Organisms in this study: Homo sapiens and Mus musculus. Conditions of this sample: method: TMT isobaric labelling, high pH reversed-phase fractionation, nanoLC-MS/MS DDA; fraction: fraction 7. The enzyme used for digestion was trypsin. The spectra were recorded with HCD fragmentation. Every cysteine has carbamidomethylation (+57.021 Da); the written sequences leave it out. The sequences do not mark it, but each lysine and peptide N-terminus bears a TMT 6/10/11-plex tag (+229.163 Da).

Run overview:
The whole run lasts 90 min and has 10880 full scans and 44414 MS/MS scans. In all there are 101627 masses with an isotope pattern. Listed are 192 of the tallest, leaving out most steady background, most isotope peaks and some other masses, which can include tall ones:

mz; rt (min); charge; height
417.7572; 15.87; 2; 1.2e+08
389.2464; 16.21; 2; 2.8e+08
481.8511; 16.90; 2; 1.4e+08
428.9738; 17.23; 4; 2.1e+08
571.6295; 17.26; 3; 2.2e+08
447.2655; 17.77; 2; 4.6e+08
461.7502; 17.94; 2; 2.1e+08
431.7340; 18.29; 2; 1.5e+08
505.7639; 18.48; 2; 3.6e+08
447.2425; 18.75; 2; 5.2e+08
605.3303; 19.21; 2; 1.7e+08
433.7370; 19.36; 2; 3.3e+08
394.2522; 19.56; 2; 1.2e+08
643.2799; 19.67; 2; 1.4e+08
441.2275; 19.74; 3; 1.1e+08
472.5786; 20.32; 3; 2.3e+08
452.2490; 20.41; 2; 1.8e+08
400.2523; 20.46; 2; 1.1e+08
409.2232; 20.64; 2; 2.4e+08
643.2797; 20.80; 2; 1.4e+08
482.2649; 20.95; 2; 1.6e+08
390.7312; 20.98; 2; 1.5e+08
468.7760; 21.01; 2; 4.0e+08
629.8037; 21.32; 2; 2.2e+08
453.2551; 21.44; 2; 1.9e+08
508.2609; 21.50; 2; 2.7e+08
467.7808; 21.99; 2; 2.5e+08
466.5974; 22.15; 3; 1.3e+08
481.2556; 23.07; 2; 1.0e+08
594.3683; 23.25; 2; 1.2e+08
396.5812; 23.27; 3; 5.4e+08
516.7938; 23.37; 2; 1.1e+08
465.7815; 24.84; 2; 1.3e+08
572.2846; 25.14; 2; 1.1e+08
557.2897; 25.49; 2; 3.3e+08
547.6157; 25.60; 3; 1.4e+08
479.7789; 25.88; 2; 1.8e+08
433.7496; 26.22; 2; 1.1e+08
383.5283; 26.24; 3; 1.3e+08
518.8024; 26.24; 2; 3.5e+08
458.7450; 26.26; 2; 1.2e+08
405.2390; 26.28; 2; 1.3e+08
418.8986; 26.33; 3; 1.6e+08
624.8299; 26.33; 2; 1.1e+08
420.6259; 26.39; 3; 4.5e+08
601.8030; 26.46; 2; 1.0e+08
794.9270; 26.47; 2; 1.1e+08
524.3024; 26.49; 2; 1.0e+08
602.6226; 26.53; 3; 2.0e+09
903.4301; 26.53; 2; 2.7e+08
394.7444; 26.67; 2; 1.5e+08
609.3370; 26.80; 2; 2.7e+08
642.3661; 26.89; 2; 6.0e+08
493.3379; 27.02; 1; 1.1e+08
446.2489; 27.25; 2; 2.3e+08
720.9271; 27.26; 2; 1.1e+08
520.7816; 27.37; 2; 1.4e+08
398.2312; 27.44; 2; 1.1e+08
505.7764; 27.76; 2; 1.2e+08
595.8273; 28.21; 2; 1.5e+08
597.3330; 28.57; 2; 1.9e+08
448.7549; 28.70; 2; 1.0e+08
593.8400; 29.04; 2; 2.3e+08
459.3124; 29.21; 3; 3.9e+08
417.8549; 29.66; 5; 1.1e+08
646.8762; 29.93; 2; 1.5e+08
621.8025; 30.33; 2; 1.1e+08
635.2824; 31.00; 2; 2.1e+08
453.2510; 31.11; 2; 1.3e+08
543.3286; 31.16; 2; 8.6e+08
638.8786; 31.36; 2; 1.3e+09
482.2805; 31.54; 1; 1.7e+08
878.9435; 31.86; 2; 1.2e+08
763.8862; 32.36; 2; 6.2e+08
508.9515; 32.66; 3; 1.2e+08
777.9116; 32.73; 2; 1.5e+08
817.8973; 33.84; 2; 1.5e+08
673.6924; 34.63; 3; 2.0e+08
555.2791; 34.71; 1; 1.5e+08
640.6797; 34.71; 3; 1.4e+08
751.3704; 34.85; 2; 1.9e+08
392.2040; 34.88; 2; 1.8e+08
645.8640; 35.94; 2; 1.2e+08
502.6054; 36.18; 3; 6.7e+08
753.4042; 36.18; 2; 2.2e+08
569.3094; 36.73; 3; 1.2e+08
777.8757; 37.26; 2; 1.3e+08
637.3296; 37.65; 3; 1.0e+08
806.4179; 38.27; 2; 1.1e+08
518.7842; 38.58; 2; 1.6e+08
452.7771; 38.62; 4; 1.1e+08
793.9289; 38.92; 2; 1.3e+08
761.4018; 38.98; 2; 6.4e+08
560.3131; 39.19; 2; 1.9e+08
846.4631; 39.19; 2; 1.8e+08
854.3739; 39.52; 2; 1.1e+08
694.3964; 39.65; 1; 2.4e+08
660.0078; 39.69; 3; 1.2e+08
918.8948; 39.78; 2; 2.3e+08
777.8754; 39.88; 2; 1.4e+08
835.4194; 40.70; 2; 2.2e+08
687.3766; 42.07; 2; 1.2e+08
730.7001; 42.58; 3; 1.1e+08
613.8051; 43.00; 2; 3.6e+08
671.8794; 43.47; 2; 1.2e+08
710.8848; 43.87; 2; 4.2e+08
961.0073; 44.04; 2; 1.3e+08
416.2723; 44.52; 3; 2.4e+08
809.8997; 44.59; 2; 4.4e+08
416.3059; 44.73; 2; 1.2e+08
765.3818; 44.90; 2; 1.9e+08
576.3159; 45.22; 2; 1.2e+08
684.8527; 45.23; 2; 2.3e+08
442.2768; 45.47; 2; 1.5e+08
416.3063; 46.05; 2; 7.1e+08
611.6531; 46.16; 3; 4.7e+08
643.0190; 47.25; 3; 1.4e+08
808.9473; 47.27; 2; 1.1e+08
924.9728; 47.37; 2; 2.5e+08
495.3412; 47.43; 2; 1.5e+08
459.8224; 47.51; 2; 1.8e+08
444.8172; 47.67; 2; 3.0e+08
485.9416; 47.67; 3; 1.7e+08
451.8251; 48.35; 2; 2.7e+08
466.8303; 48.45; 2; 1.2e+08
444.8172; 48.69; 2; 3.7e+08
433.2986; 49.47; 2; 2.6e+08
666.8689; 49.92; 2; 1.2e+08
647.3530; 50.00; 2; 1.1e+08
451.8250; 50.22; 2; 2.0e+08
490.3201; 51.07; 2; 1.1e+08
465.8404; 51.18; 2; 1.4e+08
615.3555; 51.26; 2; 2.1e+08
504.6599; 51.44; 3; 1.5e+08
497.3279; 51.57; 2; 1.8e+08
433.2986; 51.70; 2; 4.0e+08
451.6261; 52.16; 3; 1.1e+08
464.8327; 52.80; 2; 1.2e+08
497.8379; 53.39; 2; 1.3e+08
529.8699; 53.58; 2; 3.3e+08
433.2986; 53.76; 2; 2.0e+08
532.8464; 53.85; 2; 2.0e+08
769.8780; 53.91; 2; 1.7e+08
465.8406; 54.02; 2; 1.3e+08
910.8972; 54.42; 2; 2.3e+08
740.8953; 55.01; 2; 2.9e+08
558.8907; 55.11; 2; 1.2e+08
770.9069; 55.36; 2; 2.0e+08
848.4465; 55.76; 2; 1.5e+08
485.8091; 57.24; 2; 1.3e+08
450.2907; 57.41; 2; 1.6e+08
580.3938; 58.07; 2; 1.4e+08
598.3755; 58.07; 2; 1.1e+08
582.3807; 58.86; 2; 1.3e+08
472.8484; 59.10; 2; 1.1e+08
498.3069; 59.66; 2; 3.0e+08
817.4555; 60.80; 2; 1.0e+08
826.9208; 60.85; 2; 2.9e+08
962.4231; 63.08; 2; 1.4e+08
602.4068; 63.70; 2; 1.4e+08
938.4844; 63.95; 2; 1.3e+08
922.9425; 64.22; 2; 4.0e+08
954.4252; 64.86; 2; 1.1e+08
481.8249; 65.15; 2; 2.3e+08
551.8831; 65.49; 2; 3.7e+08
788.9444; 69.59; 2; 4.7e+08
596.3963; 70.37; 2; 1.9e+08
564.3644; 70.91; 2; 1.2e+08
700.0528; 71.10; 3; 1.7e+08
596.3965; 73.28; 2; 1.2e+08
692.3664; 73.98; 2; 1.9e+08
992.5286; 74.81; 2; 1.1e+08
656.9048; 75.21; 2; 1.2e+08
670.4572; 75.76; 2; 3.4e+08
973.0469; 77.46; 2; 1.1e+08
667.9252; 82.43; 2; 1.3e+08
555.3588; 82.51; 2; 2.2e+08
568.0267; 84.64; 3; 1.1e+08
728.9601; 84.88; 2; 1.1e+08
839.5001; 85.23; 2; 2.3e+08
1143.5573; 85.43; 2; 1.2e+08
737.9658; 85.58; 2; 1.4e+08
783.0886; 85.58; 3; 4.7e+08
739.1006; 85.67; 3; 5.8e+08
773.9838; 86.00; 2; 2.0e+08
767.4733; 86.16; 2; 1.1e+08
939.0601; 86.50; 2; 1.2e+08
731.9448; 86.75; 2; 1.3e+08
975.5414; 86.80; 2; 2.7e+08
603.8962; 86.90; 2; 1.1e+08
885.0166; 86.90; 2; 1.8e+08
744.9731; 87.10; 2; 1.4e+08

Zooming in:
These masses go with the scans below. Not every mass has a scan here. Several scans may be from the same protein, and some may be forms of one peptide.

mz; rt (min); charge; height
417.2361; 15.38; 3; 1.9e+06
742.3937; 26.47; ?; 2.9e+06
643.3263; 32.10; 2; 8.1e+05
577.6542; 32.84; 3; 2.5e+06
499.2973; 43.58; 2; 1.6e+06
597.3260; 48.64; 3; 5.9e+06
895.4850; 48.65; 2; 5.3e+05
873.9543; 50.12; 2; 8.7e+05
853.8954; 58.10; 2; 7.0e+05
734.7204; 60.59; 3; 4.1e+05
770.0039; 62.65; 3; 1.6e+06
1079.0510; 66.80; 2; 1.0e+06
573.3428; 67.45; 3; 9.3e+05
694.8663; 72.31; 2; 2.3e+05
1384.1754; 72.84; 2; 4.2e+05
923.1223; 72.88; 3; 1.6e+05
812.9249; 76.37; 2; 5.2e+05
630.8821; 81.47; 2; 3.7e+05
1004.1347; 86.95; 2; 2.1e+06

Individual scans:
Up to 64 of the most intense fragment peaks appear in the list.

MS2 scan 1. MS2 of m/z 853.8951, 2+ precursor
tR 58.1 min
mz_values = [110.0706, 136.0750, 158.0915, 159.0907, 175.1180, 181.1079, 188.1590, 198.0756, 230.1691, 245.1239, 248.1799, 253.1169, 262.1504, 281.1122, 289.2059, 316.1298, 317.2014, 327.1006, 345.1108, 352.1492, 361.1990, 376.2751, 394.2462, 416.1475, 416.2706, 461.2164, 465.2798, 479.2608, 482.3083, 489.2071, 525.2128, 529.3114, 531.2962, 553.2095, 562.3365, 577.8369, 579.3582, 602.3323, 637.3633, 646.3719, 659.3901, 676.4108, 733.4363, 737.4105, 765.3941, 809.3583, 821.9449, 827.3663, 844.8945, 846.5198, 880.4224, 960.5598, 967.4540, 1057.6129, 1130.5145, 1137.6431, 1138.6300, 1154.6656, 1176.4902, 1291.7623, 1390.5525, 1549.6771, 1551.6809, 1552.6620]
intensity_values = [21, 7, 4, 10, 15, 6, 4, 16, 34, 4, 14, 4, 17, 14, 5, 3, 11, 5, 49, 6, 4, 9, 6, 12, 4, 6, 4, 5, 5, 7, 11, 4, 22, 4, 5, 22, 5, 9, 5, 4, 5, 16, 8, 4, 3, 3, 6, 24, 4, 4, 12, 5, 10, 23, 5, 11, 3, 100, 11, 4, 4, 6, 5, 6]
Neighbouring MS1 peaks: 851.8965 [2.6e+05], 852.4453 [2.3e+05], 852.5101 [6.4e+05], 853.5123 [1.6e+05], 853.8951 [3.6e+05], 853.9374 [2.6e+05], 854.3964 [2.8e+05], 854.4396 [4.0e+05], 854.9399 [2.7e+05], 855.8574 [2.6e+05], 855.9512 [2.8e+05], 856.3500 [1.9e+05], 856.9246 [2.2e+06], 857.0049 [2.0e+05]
Leading candidate: SVDAYDSYWESR, probability 0.99
Source protein: Spermatogenesis-associated protein 2 (Spata2, Q8K004)
Peak annotations:
mz,ion
230.1691,intact tag
827.3663,y6
531.2962,b3
262.1504,y2
175.1180,y1
880.4224,b6
317.2014,b1
1176.4902,y9
967.4540,b7
159.0907,imm W
602.3323,b4
136.0750,imm Y
289.2059,a1
1130.5145,b8
416.2706,b2
158.0915,y1-NH3
844.8945,precursor-H2O^2
245.1239,y2-NH3
809.3583,y6-H2O
765.3941,b5

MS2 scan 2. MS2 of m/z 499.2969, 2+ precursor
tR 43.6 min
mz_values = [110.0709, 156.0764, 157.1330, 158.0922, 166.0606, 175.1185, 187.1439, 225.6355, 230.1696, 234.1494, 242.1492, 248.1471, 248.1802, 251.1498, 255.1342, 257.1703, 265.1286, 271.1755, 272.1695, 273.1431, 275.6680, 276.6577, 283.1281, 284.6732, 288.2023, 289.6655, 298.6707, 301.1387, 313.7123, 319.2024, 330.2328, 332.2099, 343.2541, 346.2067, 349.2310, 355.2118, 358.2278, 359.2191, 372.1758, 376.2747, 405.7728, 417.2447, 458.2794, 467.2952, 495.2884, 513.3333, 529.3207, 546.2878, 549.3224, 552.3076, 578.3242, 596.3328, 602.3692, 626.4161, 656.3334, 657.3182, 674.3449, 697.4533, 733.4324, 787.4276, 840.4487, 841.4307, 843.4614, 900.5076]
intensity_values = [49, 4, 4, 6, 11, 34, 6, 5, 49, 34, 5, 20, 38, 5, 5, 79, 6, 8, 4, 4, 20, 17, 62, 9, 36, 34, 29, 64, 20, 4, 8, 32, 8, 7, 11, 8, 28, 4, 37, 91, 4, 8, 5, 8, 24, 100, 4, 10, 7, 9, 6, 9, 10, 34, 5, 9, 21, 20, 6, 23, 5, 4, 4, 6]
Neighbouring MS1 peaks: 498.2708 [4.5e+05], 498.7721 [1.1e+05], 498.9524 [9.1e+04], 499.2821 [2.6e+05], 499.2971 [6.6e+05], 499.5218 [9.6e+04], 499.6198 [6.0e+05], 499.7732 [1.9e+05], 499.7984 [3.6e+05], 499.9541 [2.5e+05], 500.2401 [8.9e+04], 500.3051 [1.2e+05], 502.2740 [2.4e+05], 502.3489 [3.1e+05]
Leading candidate: unidentified
Several fragments fit a peptide of similar m/z: QHTLLQEELR/3 at m/z 499.29, with y1 175.1185, y2 288.2023, y3 417.2447, b2 495.2884, y4 546.2878, b3 596.3328, y5 674.3449, y6 787.4276

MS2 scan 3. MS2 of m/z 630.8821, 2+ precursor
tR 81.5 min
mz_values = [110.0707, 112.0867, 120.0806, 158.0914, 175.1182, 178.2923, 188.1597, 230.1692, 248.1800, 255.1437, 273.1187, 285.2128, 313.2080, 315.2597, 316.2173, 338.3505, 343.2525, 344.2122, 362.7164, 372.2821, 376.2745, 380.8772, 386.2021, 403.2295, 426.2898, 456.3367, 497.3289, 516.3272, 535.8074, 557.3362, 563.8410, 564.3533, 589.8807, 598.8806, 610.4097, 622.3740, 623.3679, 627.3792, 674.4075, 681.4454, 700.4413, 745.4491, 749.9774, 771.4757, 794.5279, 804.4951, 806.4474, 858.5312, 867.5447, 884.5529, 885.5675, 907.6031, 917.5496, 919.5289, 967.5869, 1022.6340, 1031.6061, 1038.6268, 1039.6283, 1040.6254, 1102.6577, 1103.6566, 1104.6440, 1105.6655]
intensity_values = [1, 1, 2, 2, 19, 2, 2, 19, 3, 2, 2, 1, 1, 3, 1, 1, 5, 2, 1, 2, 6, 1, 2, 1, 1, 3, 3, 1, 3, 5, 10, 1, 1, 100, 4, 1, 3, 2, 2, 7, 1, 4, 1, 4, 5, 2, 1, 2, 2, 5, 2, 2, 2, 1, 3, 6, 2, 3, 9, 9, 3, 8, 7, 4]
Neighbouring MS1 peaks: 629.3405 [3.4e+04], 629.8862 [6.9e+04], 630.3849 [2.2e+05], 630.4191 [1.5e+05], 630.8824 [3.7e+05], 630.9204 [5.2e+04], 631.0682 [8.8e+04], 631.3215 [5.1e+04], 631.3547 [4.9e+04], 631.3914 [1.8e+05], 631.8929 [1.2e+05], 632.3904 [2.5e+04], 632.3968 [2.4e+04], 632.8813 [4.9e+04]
Leading candidate: M(ox)LALALLDR, probability 0.90
Source protein: Nuclear pore complex protein Nup205 (NUP205, Q92621, Homo sapiens)
Peak annotations:
mz,ion
598.8806,precursor-CH4SO^2
175.1182,y1
230.1692,intact tag
681.4454,b5-CH4SO
794.5279,b6-CH4SO
884.5529,y8
610.4097,b4-CH4SO
745.4491,b5
771.4757,y7
497.3289,b3-CH4SO
674.4075,b4
273.1187,y2-NH3
867.5447,y8-NH3
386.2021,y3-NH3
158.0914,y1-NH3
858.5312,b6
426.2898,b2-CH4SO
622.3740,precursor-NH3^2
700.4413,y6
403.2295,y3
112.0867,imm R-NH3

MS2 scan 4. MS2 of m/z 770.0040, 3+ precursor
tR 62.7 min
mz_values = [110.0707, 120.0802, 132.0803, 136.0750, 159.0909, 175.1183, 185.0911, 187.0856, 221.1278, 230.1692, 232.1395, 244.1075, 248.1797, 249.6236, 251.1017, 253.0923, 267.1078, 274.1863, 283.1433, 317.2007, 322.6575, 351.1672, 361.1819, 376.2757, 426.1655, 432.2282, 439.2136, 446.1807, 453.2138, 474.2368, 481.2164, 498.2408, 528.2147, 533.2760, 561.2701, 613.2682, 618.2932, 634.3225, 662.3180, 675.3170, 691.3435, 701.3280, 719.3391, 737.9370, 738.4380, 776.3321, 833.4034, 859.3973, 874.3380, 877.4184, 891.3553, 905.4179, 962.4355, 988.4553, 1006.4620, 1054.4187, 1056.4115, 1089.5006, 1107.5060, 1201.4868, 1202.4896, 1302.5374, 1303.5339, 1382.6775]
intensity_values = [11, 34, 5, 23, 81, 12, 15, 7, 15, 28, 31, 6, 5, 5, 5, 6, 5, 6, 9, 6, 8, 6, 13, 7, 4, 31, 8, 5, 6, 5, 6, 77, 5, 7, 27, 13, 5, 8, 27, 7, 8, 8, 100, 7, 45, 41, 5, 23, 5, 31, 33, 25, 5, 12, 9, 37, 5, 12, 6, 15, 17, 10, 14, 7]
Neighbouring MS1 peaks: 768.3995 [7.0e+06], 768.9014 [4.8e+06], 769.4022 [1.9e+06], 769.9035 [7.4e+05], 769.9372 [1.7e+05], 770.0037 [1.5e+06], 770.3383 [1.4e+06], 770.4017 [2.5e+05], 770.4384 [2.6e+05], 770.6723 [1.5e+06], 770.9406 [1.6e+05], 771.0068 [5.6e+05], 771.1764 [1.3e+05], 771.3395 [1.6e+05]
Leading candidate: SDETGWTTFYDYDHEGR, probability 0.99
Source protein: Teneurin-2 (Tenm2, Q9WTS5)
Peak annotations:
mz,ion
719.3391,b5
159.0909,imm W
498.2408,y4
776.3321,y6
1054.4187,y8
120.0802,imm F
891.3553,y7
232.1395,y2
877.4184,a6
432.2282,b2
230.1692,intact tag
662.3180,b4
561.2701,b3
905.4179,b6
136.0750,imm Y
1202.4896,y9 M+1
1201.4868,y9
1303.5339,y10 M+1
361.1819,y3
613.2682,y5
988.4553,b7-H2O
175.1183,y1
1089.5006,b8-H2O
110.0707,imm H
1302.5374,y10
1006.4620,b7
691.3435,a5
701.3280,b5-H2O
634.3225,a4
533.2760,a3
253.0923,internal-DH
244.1075,internal-GW
481.2164,y4-NH3
1107.5060,b8
317.2007,b1
267.1078,internal-HE
249.6236,y4^2
446.1807,y7^2
874.3380,y7-NH3
426.1655,internal-FYD

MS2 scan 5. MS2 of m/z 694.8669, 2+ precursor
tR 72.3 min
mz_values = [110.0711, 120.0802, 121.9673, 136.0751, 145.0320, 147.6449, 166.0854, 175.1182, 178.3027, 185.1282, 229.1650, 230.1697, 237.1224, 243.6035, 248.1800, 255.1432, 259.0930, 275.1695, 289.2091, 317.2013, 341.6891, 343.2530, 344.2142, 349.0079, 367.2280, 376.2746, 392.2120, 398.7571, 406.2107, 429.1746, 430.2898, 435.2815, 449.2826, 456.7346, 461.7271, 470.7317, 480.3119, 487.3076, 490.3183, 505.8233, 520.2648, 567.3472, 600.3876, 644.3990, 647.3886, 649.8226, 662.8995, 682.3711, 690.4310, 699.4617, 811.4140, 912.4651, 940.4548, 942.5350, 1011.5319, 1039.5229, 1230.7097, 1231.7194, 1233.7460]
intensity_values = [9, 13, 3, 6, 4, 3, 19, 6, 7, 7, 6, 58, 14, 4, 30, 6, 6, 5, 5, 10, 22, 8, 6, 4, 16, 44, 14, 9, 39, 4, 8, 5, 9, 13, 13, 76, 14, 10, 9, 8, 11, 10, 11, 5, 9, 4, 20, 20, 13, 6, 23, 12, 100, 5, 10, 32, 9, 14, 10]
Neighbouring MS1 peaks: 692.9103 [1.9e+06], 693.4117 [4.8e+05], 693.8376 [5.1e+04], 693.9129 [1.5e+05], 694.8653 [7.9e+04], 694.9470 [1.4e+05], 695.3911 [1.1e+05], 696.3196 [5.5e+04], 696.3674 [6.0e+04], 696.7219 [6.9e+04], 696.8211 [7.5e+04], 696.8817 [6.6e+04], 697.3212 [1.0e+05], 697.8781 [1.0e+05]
Leading candidate: HLSDEEVLAF, probability 0.99
Source protein: non-specific serine/threonine protein kinase (Lmtk3, A0A3B2WCD2)
Peak annotations:
mz,ion
940.4548,b6
470.7317,b6^2
230.1697,intact tag
406.2107,b5^2
1039.5229,b7
811.4140,b5
682.3711,b4
166.0854,y1
367.2280,b1
480.3119,b2
237.1224,y2
120.0802,imm F
461.7271,b6-H2O^2
912.4651,a6
520.2648,b7^2
567.3472,b3
1011.5319,a7
110.0711,imm H
185.1282,internal-LA
259.0930,internal-EE

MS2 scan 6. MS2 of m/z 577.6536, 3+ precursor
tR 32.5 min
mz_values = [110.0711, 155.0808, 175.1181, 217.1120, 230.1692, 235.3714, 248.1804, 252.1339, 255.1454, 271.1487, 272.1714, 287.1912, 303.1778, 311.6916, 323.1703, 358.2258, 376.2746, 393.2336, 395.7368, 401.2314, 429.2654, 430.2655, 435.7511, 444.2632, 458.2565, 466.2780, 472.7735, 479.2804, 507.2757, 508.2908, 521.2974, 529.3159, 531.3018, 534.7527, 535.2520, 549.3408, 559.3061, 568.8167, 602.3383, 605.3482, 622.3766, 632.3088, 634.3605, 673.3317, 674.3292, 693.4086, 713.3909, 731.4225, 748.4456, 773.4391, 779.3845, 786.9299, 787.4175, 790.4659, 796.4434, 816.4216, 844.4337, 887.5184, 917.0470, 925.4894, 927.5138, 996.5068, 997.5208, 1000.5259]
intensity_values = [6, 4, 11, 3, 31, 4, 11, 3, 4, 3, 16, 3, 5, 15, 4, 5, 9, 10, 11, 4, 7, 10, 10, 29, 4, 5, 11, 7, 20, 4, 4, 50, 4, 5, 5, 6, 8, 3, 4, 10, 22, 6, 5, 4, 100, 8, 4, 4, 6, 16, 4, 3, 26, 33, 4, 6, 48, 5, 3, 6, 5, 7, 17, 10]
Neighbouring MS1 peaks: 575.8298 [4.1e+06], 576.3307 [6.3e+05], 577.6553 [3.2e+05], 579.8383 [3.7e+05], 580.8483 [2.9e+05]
Leading candidate: GGGGTDLGPPAPPRPR, probability 0.99
Source protein: 7SK snRNA methylphosphate capping enzyme (Mepce, Q8K3A9)
Peak annotations:
mz,ion
674.3292,b6
529.3159,y10^2
844.4337,b8
790.4659,y7
230.1692,intact tag
444.2632,y8^2
787.4175,b7
622.3766,y5
773.4391,y7-NH3
272.1714,y2
311.6916,y5^2
472.7735,y9^2
395.7368,y7^2
175.1181,y1
605.3482,y5-NH3
435.7511,y8-NH3^2
693.4086,y6
559.3061,b5
303.1778,y5-NH3^2
887.5184,y8
927.5138,y9-NH3
155.0808,internal-GP
255.1454,y2-NH3
323.1703,internal-GPPA
401.2314,b3
458.2565,b4
287.1912,b1
252.1339,internal-GPP

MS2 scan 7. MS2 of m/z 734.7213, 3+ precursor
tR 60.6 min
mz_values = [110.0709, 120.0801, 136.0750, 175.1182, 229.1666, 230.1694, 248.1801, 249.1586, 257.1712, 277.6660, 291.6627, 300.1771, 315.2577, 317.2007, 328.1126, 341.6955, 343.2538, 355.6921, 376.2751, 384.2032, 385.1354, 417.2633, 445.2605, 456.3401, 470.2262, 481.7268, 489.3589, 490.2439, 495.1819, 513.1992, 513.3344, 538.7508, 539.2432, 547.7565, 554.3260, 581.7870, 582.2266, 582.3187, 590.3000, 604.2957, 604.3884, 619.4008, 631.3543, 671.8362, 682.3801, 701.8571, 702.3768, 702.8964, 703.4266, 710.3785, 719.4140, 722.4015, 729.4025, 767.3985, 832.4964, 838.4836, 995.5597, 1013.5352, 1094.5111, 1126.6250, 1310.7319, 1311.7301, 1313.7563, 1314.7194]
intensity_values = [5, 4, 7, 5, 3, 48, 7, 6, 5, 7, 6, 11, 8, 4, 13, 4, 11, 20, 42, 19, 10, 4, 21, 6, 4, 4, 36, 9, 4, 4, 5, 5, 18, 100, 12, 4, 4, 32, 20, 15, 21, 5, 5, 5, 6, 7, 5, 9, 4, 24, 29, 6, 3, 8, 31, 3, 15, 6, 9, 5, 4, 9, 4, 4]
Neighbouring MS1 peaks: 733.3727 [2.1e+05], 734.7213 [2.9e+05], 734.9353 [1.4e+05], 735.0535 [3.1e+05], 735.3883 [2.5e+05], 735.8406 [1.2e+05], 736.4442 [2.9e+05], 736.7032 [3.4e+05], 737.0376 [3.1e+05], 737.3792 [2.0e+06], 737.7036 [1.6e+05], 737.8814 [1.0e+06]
Leading candidate: SQHQGPDDIYLDDLK, probability 0.99
Source protein: Phosphatidate phosphatase LPIN2 (Lpin2, Q99PI5)
Peak annotations:
mz,ion
547.7565,b8^2
230.1694,intact tag
376.2751,y1
489.3589,y2
582.3187,b3
832.4964,y5
719.4140,y4
710.3785,b4
445.2605,b2
604.3884,y3
355.6921,b4^2
384.2032,b5^2
539.2432,b8-NH3^2
995.5597,y6
604.2957,b9^2
328.1126,internal-PDD
554.3260,a3
385.1354,internal-GPDD
490.2439,b7^2
1094.5111,b8
767.3985,b5
136.0750,imm Y
682.3801,a4
291.6627,b3^2
110.0709,imm H
538.7508,b8-H2O^2
481.7268,b7-NH3^2
317.2007,b1
417.2633,a2

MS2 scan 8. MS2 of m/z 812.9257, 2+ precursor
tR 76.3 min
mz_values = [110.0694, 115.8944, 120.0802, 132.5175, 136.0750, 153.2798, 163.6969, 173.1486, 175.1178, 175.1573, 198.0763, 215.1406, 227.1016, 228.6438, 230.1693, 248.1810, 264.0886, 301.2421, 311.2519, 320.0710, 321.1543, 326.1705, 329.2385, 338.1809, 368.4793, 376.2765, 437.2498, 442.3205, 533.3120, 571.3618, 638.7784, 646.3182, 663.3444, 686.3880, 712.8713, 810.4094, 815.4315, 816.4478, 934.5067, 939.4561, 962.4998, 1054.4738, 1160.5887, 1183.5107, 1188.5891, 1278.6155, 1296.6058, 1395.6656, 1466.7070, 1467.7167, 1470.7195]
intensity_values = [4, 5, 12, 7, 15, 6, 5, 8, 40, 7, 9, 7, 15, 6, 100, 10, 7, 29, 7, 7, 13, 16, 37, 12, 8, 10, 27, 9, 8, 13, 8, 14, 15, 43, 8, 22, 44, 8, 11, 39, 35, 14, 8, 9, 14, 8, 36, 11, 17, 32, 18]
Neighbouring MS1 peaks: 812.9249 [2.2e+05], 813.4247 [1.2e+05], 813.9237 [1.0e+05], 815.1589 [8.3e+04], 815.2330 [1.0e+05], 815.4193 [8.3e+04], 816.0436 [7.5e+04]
Leading candidate: VLEDEFPEVYR, probability 0.99
Source protein: Tubulin epsilon chain (Tube1, Q9D6T1)
Peak annotations:
mz,ion
230.1693,intact tag
815.4315,b5
686.3880,b4
175.1178,y1
939.4561,y7
329.2385,b1
1296.6058,y10
962.4998,b6
301.2421,a1
437.2498,y3
810.4094,y6
326.1705,internal-PEV
227.1016,internal-PE
663.3444,y5
136.0750,imm Y
646.3182,y5-NH3
1054.4738,y8
1188.5891,b8
571.3618,b3
321.1543,y2-NH3
120.0802,imm F
338.1809,y2
934.5067,a6
1183.5107,y9
442.3205,b2

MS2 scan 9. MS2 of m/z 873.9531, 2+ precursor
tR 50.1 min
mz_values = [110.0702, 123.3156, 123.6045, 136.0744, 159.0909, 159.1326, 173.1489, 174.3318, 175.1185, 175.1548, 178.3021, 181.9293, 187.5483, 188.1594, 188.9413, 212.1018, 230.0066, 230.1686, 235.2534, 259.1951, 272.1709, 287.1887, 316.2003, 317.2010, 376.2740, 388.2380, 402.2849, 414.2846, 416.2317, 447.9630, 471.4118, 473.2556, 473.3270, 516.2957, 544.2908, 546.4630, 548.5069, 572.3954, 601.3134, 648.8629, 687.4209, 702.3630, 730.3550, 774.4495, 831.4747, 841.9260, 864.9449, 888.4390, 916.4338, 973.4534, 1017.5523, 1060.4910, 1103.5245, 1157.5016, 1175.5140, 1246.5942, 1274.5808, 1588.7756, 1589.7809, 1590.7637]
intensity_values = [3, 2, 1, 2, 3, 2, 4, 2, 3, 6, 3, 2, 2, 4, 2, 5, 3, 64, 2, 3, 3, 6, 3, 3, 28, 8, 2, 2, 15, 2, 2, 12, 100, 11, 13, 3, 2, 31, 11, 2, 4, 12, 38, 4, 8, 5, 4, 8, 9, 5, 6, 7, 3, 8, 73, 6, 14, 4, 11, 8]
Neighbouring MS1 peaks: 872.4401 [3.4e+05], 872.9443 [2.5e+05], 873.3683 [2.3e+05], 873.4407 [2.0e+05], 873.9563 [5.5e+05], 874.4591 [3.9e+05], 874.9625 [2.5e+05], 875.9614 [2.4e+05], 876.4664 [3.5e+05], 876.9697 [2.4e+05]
Leading candidate: GEGAGEWGSDVPK, probability 0.99
Source protein: non-specific serine/threonine protein kinase (Lmtk3, A0A3B2WCD2)
Peak annotations:
mz,ion
473.3270,y2
1175.5140,b10
230.1686,intact tag
730.3550,b6
572.3954,y3
376.2740,y1
416.2317,b2
1274.5808,b11
544.2908,b4
473.2556,b3
702.3630,a6
516.2957,a4
601.3134,b5
916.4338,b7
888.4390,a7
831.4747,y6
388.2380,a2
1157.5016,b10-H2O
1060.4910,b9
1246.5942,a11
287.1887,b1
1017.5523,y7
973.4534,b8
774.4495,y5
864.9449,precursor-H2O^2
687.4209,y4
159.0909,imm W
259.1951,a1

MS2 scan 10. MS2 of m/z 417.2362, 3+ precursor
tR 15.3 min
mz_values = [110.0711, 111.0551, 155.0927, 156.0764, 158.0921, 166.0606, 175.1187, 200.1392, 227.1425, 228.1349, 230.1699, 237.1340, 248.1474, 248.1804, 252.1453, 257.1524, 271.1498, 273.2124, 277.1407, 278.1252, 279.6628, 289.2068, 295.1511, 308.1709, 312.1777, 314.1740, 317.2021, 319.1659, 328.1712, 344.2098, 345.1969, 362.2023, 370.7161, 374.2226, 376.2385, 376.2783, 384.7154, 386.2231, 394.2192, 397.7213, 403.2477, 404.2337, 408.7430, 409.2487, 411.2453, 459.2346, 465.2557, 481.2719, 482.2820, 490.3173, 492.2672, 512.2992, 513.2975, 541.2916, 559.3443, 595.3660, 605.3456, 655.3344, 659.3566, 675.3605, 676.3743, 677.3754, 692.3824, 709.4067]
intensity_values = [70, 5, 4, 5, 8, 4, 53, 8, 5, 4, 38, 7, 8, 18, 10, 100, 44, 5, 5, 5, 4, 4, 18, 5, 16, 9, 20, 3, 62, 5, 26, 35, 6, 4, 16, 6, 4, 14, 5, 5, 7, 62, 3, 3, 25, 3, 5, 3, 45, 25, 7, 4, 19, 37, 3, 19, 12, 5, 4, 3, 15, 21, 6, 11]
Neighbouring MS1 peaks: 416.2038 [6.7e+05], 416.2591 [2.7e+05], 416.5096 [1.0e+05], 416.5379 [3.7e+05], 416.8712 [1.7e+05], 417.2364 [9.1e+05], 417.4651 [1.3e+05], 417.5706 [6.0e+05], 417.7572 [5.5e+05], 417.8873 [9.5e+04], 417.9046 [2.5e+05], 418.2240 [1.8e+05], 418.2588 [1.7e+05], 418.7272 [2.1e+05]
Leading candidate: SSHNLAVHR, probability 0.99
Source protein: E3 ubiquitin-protein ligase ZFP91 (Zfp91, Q62511)
Peak annotations:
mz,ion
110.0711,imm H
404.2337,b2
328.1712,b4^2
175.1187,y1
482.2820,y4
271.1498,b3^2
230.1699,intact tag
541.2916,b3
411.2453,y3
317.2021,b1
595.3660,y5
513.2975,a3
295.1511,y2-NH3
312.1777,y2
376.2385,a2
386.2231,b2-H2O
709.4067,y6
158.0921,y1-NH3
200.1392,internal-NL-CO
237.1340,internal-VH
692.3824,y6-NH3
465.2557,y4-NH3
655.3344,b4
394.2192,y3-NH3
308.1709,internal-AVH
384.7154,b5^2
289.2068,a1
228.1349,internal-NL
319.1659,b4-H2O^2

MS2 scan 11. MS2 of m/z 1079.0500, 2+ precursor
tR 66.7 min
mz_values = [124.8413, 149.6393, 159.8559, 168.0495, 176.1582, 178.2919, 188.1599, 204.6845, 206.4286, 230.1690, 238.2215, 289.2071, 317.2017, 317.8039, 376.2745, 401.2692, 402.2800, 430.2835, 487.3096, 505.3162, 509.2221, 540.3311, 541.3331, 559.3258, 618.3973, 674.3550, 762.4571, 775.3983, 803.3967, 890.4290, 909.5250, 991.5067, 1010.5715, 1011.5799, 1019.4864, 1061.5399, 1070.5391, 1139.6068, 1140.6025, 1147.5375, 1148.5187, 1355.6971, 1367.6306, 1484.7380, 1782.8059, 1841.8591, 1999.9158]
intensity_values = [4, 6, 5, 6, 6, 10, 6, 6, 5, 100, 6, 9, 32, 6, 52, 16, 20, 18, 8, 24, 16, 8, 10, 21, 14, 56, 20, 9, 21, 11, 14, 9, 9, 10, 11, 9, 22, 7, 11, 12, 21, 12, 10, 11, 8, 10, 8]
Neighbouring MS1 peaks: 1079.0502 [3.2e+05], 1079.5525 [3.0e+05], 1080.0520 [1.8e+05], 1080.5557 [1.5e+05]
Leading candidate: SLEDESQETFGSLEK, probability 0.99
Source protein: Nestin (Nes, Q6P5H2)
Peak annotations:
mz,ion
230.1690,intact tag
674.3550,b4
376.2745,y1
317.2017,b1
505.3162,y2
1070.5391,precursor-NH3^2
803.3967,b5
559.3258,b3
762.4571,y5
430.2835,b2
909.5250,y6
618.3973,y3
1147.5375,b8
890.4290,b6
1011.5799,y7 M+1
289.2071,a1
1010.5715,y7
775.3983,a5
487.3096,y2-H2O
1139.6068,y8

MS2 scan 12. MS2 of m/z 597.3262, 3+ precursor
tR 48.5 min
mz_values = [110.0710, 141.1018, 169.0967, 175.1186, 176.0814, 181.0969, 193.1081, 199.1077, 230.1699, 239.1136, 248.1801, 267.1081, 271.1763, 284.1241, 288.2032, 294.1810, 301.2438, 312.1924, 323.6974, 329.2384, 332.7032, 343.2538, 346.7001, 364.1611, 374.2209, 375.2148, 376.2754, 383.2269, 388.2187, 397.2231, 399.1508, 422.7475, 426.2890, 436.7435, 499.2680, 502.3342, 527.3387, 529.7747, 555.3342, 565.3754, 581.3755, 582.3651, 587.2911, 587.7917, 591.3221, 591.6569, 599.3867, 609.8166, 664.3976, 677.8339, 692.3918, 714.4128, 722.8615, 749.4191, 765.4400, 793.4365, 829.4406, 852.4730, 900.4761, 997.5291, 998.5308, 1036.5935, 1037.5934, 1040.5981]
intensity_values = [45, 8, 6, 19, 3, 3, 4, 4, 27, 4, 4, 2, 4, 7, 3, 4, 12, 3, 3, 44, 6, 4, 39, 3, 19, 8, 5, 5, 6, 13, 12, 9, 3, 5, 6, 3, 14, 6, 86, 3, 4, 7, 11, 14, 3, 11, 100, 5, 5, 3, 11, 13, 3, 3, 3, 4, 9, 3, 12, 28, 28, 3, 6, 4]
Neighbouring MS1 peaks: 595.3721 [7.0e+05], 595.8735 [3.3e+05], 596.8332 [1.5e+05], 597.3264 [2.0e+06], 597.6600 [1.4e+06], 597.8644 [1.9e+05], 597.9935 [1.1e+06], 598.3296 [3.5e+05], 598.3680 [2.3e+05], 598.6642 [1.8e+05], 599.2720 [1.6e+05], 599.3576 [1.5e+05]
Leading candidate: VPEHTPADDPTLLR, probability 0.99
Source protein: Translation initiation factor eIF2B subunit delta (Eif2b4, Q61749)
Peak annotations:
mz,ion
599.3867,y5
555.3342,b3
110.0710,imm H
329.2384,b1
346.7001,b4^2
998.5308,y9 M+1
997.5291,y9
230.1699,intact tag
175.1186,y1
587.7917,b9-H2O^2 M+1
527.3387,a3
397.2231,b5^2
714.4128,y6
900.4761,y8
301.2438,a1
399.1508,internal-PADD
692.3918,b4
587.2911,b9-H2O^2
829.4406,y7
141.1018,internal-PA-CO
582.3651,y5-NH3
284.1241,internal-PAD
169.0967,internal-PA
499.2680,y9^2
388.2187,b5-H2O^2
529.7747,b8-H2O^2
664.3976,a4
436.7435,b6-H2O^2
793.4365,b5
294.1810,internal-PTL-H2O
581.3755,y5-H2O
271.1763,y2-NH3
239.1136,internal-HT
199.1077,internal-TP
312.1924,internal-PTL
181.0969,internal-TP-H2O
364.1611,internal-PEH
288.2032,y2
591.3221,precursor-H2O^3
722.8615,y13-NH3^2
502.3342,y4
765.4400,a5
426.2890,b2
267.1081,internal-EH

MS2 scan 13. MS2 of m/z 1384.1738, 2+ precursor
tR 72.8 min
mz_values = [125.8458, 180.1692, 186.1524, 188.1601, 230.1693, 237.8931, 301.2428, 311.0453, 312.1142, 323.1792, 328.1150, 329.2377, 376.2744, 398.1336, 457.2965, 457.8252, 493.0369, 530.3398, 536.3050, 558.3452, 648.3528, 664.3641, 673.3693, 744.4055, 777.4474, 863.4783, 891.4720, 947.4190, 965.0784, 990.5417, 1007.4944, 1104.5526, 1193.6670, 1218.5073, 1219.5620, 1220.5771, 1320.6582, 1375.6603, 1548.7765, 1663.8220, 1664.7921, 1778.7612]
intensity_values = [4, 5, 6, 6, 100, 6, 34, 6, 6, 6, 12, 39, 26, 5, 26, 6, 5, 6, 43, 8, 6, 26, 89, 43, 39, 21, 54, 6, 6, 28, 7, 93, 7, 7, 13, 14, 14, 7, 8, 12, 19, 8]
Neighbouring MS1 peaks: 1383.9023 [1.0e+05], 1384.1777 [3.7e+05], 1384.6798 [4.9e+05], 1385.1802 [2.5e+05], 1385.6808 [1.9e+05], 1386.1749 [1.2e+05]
Leading candidate: VQTDAFVSNELDDPDDLQCK, probability 0.99
Source protein: Translation initiation factor eIF2B subunit delta (Eif2b4, Q61749)
Peak annotations:
mz,ion
230.1693,intact tag
1104.5526,y7
673.3693,b4
891.4720,b6
536.3050,y2
744.4055,b5
329.2377,b1
777.4474,y4
301.2428,a1
990.5417,b7
664.3641,y3
457.2965,b2
376.2744,y1
863.4783,a6
1320.6582,b10
328.1150,internal-DDP
558.3452,b3
1548.7765,b12
1375.6603,precursor-NH3^2
1007.4944,y6

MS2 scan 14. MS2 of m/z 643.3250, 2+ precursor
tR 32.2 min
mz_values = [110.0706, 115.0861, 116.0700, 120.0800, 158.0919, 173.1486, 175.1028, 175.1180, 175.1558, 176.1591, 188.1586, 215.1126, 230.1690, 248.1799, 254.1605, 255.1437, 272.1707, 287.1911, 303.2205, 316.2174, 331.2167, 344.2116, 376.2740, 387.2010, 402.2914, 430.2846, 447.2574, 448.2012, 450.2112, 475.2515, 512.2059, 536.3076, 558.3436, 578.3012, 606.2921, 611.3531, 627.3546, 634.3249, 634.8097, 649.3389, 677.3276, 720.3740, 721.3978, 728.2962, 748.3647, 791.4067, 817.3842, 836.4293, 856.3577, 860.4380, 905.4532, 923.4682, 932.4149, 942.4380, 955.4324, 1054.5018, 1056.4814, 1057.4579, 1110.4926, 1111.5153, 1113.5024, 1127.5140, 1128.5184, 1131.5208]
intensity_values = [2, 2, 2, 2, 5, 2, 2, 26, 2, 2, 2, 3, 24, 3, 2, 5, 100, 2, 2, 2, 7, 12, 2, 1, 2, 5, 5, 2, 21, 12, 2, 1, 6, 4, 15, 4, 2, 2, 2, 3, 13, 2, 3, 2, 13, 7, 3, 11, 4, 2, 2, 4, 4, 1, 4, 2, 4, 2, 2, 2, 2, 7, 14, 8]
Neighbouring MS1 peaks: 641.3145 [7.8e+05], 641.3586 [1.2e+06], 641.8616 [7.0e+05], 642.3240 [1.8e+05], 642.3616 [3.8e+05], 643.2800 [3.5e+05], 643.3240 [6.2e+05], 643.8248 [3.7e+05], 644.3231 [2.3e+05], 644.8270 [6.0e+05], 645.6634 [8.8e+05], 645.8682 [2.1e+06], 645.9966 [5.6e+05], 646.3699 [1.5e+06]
Leading candidate: TVQYDSMGR, probability 0.99
Source protein: Teneurin-2 (Tenm2, Q9WTS5)
Peak annotations:
mz,ion
175.1180,y1
230.1690,intact tag
450.2112,y4
836.4293,b5
331.2167,b1
558.3436,b3
158.0919,y1-NH3
430.2846,b2
955.4324,y8
856.3577,y7
923.4682,b6
215.1126,y2-NH3
721.3978,b4
1111.5153,b8
905.4532,b6-H2O
303.2205,a1
634.8097,precursor-NH3^2
728.2962,y6
402.2914,a2
1054.5018,b7
634.3249,precursor-H2O^2

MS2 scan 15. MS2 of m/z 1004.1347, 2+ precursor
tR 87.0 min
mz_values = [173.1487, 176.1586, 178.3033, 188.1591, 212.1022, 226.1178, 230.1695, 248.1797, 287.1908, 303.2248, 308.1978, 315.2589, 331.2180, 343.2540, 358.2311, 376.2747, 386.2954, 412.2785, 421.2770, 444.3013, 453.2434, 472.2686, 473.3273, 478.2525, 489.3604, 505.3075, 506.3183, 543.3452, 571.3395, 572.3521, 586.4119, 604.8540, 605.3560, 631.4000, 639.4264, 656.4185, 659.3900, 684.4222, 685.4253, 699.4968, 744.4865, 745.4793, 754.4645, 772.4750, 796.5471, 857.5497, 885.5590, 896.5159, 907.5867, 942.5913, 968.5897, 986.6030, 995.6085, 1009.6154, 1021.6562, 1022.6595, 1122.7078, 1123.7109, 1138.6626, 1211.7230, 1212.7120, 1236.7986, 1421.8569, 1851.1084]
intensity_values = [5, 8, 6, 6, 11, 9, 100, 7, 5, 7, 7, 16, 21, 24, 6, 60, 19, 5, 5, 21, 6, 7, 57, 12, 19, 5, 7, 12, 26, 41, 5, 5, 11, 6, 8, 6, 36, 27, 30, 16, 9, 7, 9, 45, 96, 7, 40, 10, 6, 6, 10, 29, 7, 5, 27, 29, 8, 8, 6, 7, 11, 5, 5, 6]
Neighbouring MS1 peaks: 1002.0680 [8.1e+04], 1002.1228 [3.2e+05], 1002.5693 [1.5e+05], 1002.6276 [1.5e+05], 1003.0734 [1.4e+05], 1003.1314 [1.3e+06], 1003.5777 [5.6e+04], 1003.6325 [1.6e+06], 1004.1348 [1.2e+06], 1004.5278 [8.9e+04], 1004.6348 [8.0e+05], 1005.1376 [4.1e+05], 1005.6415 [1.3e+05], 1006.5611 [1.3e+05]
Leading candidate: TLQSLLTPQPPLLK, probability 0.99
Source protein: Nuclear pore complex protein Nup205 (NUP205, Q92621, Homo sapiens)
Peak annotations:
mz,ion
230.1695,intact tag
796.5471,y5
376.2747,y1
772.4750,b5
572.3521,b3
885.5590,b6
659.3900,b4
986.6030,b7
1022.6595,y7 M+1
1021.6562,y7
331.2180,b1
444.3013,b2
489.3604,y2
699.4968,y4
968.5897,b7-H2O
226.1178,internal-PQ
754.4645,b5-H2O
1123.7109,y8 M+1
1122.7078,y8
303.2248,a1
1211.7230,b9
995.6085,precursor-NH3^2
308.1978,internal-PPL
907.5867,y6-NH3
631.4000,a4
421.2770,internal-PPLL

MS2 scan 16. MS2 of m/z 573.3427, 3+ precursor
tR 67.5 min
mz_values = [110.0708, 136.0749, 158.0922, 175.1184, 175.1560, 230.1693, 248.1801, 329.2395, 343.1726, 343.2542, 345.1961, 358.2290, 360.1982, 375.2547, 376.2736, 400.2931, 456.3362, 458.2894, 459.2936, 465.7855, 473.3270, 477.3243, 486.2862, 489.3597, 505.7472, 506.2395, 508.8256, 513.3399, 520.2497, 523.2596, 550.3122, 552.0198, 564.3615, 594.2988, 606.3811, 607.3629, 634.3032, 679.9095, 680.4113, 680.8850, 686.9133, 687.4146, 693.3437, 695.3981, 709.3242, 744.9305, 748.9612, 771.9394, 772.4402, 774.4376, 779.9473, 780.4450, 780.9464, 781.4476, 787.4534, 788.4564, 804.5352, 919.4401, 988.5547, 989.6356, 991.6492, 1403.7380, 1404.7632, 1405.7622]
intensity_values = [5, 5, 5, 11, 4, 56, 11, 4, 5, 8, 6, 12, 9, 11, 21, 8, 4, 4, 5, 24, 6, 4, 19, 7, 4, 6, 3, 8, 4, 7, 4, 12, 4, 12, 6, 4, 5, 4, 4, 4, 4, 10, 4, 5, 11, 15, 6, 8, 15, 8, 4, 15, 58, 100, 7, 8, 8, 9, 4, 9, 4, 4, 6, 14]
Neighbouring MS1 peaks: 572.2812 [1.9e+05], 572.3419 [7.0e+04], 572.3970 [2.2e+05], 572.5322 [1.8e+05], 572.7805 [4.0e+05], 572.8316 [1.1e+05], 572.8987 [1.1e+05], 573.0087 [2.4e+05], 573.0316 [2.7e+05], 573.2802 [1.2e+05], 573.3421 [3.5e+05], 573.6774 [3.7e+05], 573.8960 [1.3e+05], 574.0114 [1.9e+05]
Leading candidate: VLKPEWFQGR, probability 0.90
Source protein: 7SK snRNA methylphosphate capping enzyme (Mepce, Q8K3A9)
Peak annotations:
mz,ion
230.1693,intact tag
175.1184,y1
360.1982,y3
919.4401,y7
400.2931,b3^2
513.3399,b5^2
606.3811,b6^2
343.1726,y3-NH3
158.0922,y1-NH3
695.3981,y9^2
693.3437,y5
329.2395,b1
680.4113,b7^2 M+1
679.9095,b7^2

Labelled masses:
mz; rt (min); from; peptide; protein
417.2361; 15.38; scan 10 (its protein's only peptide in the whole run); SSHNLAVHR; Zfp91 (rests on one peptide)
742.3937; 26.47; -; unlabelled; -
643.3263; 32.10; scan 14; TVQYDSMGR; Tenm2
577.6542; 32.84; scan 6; GGGGTDLGPPAPPRPR; Mepce
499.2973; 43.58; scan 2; unlabelled; -
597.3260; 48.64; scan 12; VPEHTPADDPTLLR; Eif2b4
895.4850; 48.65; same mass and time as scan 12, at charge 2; VPEHTPADDPTLLR; Eif2b4
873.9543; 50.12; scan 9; GEGAGEWGSDVPK; Lmtk3
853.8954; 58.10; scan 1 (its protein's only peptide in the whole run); SVDAYDSYWESR; Spata2 (rests on one peptide)
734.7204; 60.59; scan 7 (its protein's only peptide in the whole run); SQHQGPDDIYLDDLK; Lpin2 (rests on one peptide)
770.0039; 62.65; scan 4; SDETGWTTFYDYDHEGR; Tenm2
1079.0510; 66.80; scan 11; SLEDESQETFGSLEK; Nes
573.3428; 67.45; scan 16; VLKPEWFQGR; Mepce
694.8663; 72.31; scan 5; HLSDEEVLAF; Lmtk3
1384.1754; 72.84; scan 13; VQTDAFVSNELDDPDDLQCK; Eif2b4
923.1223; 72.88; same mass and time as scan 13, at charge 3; VQTDAFVSNELDDPDDLQCK; Eif2b4
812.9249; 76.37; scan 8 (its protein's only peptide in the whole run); VLEDEFPEVYR; Tube1 (rests on one peptide)
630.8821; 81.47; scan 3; M(ox)LALALLDR; NUP205
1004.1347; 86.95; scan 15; TLQSLLTPQPPLLK; NUP205

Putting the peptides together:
- Scans 3 and 15: 2 peptides of Nuclear pore complex protein Nup205 (NUP205, Q92621, Homo sapiens). These scans cover residues 1494-1502 and 1535-1548 of its 2012 residues.
- Scans 4 and 14: 2 peptides of Teneurin-2 (Tenm2, Q9WTS5). These scans cover residues 1683-1699 and 2166-2174 of its 2764 residues.
- Scans 5 and 9: 2 peptides of non-specific serine/threonine protein kinase (Lmtk3, A0A3B2WCD2). These scans cover residues 353-362 and 911-923 of its 1446 residues.
- Scans 6 and 16: 2 peptides of 7SK snRNA methylphosphate capping enzyme (Mepce, Q8K3A9). These scans cover residues 92-107 and 413-422 of its 666 residues.
- Scans 12 and 13: 2 peptides of Translation initiation factor eIF2B subunit delta (Eif2b4, Q61749). These scans cover residues 144-157 and 448-467 of its 524 residues.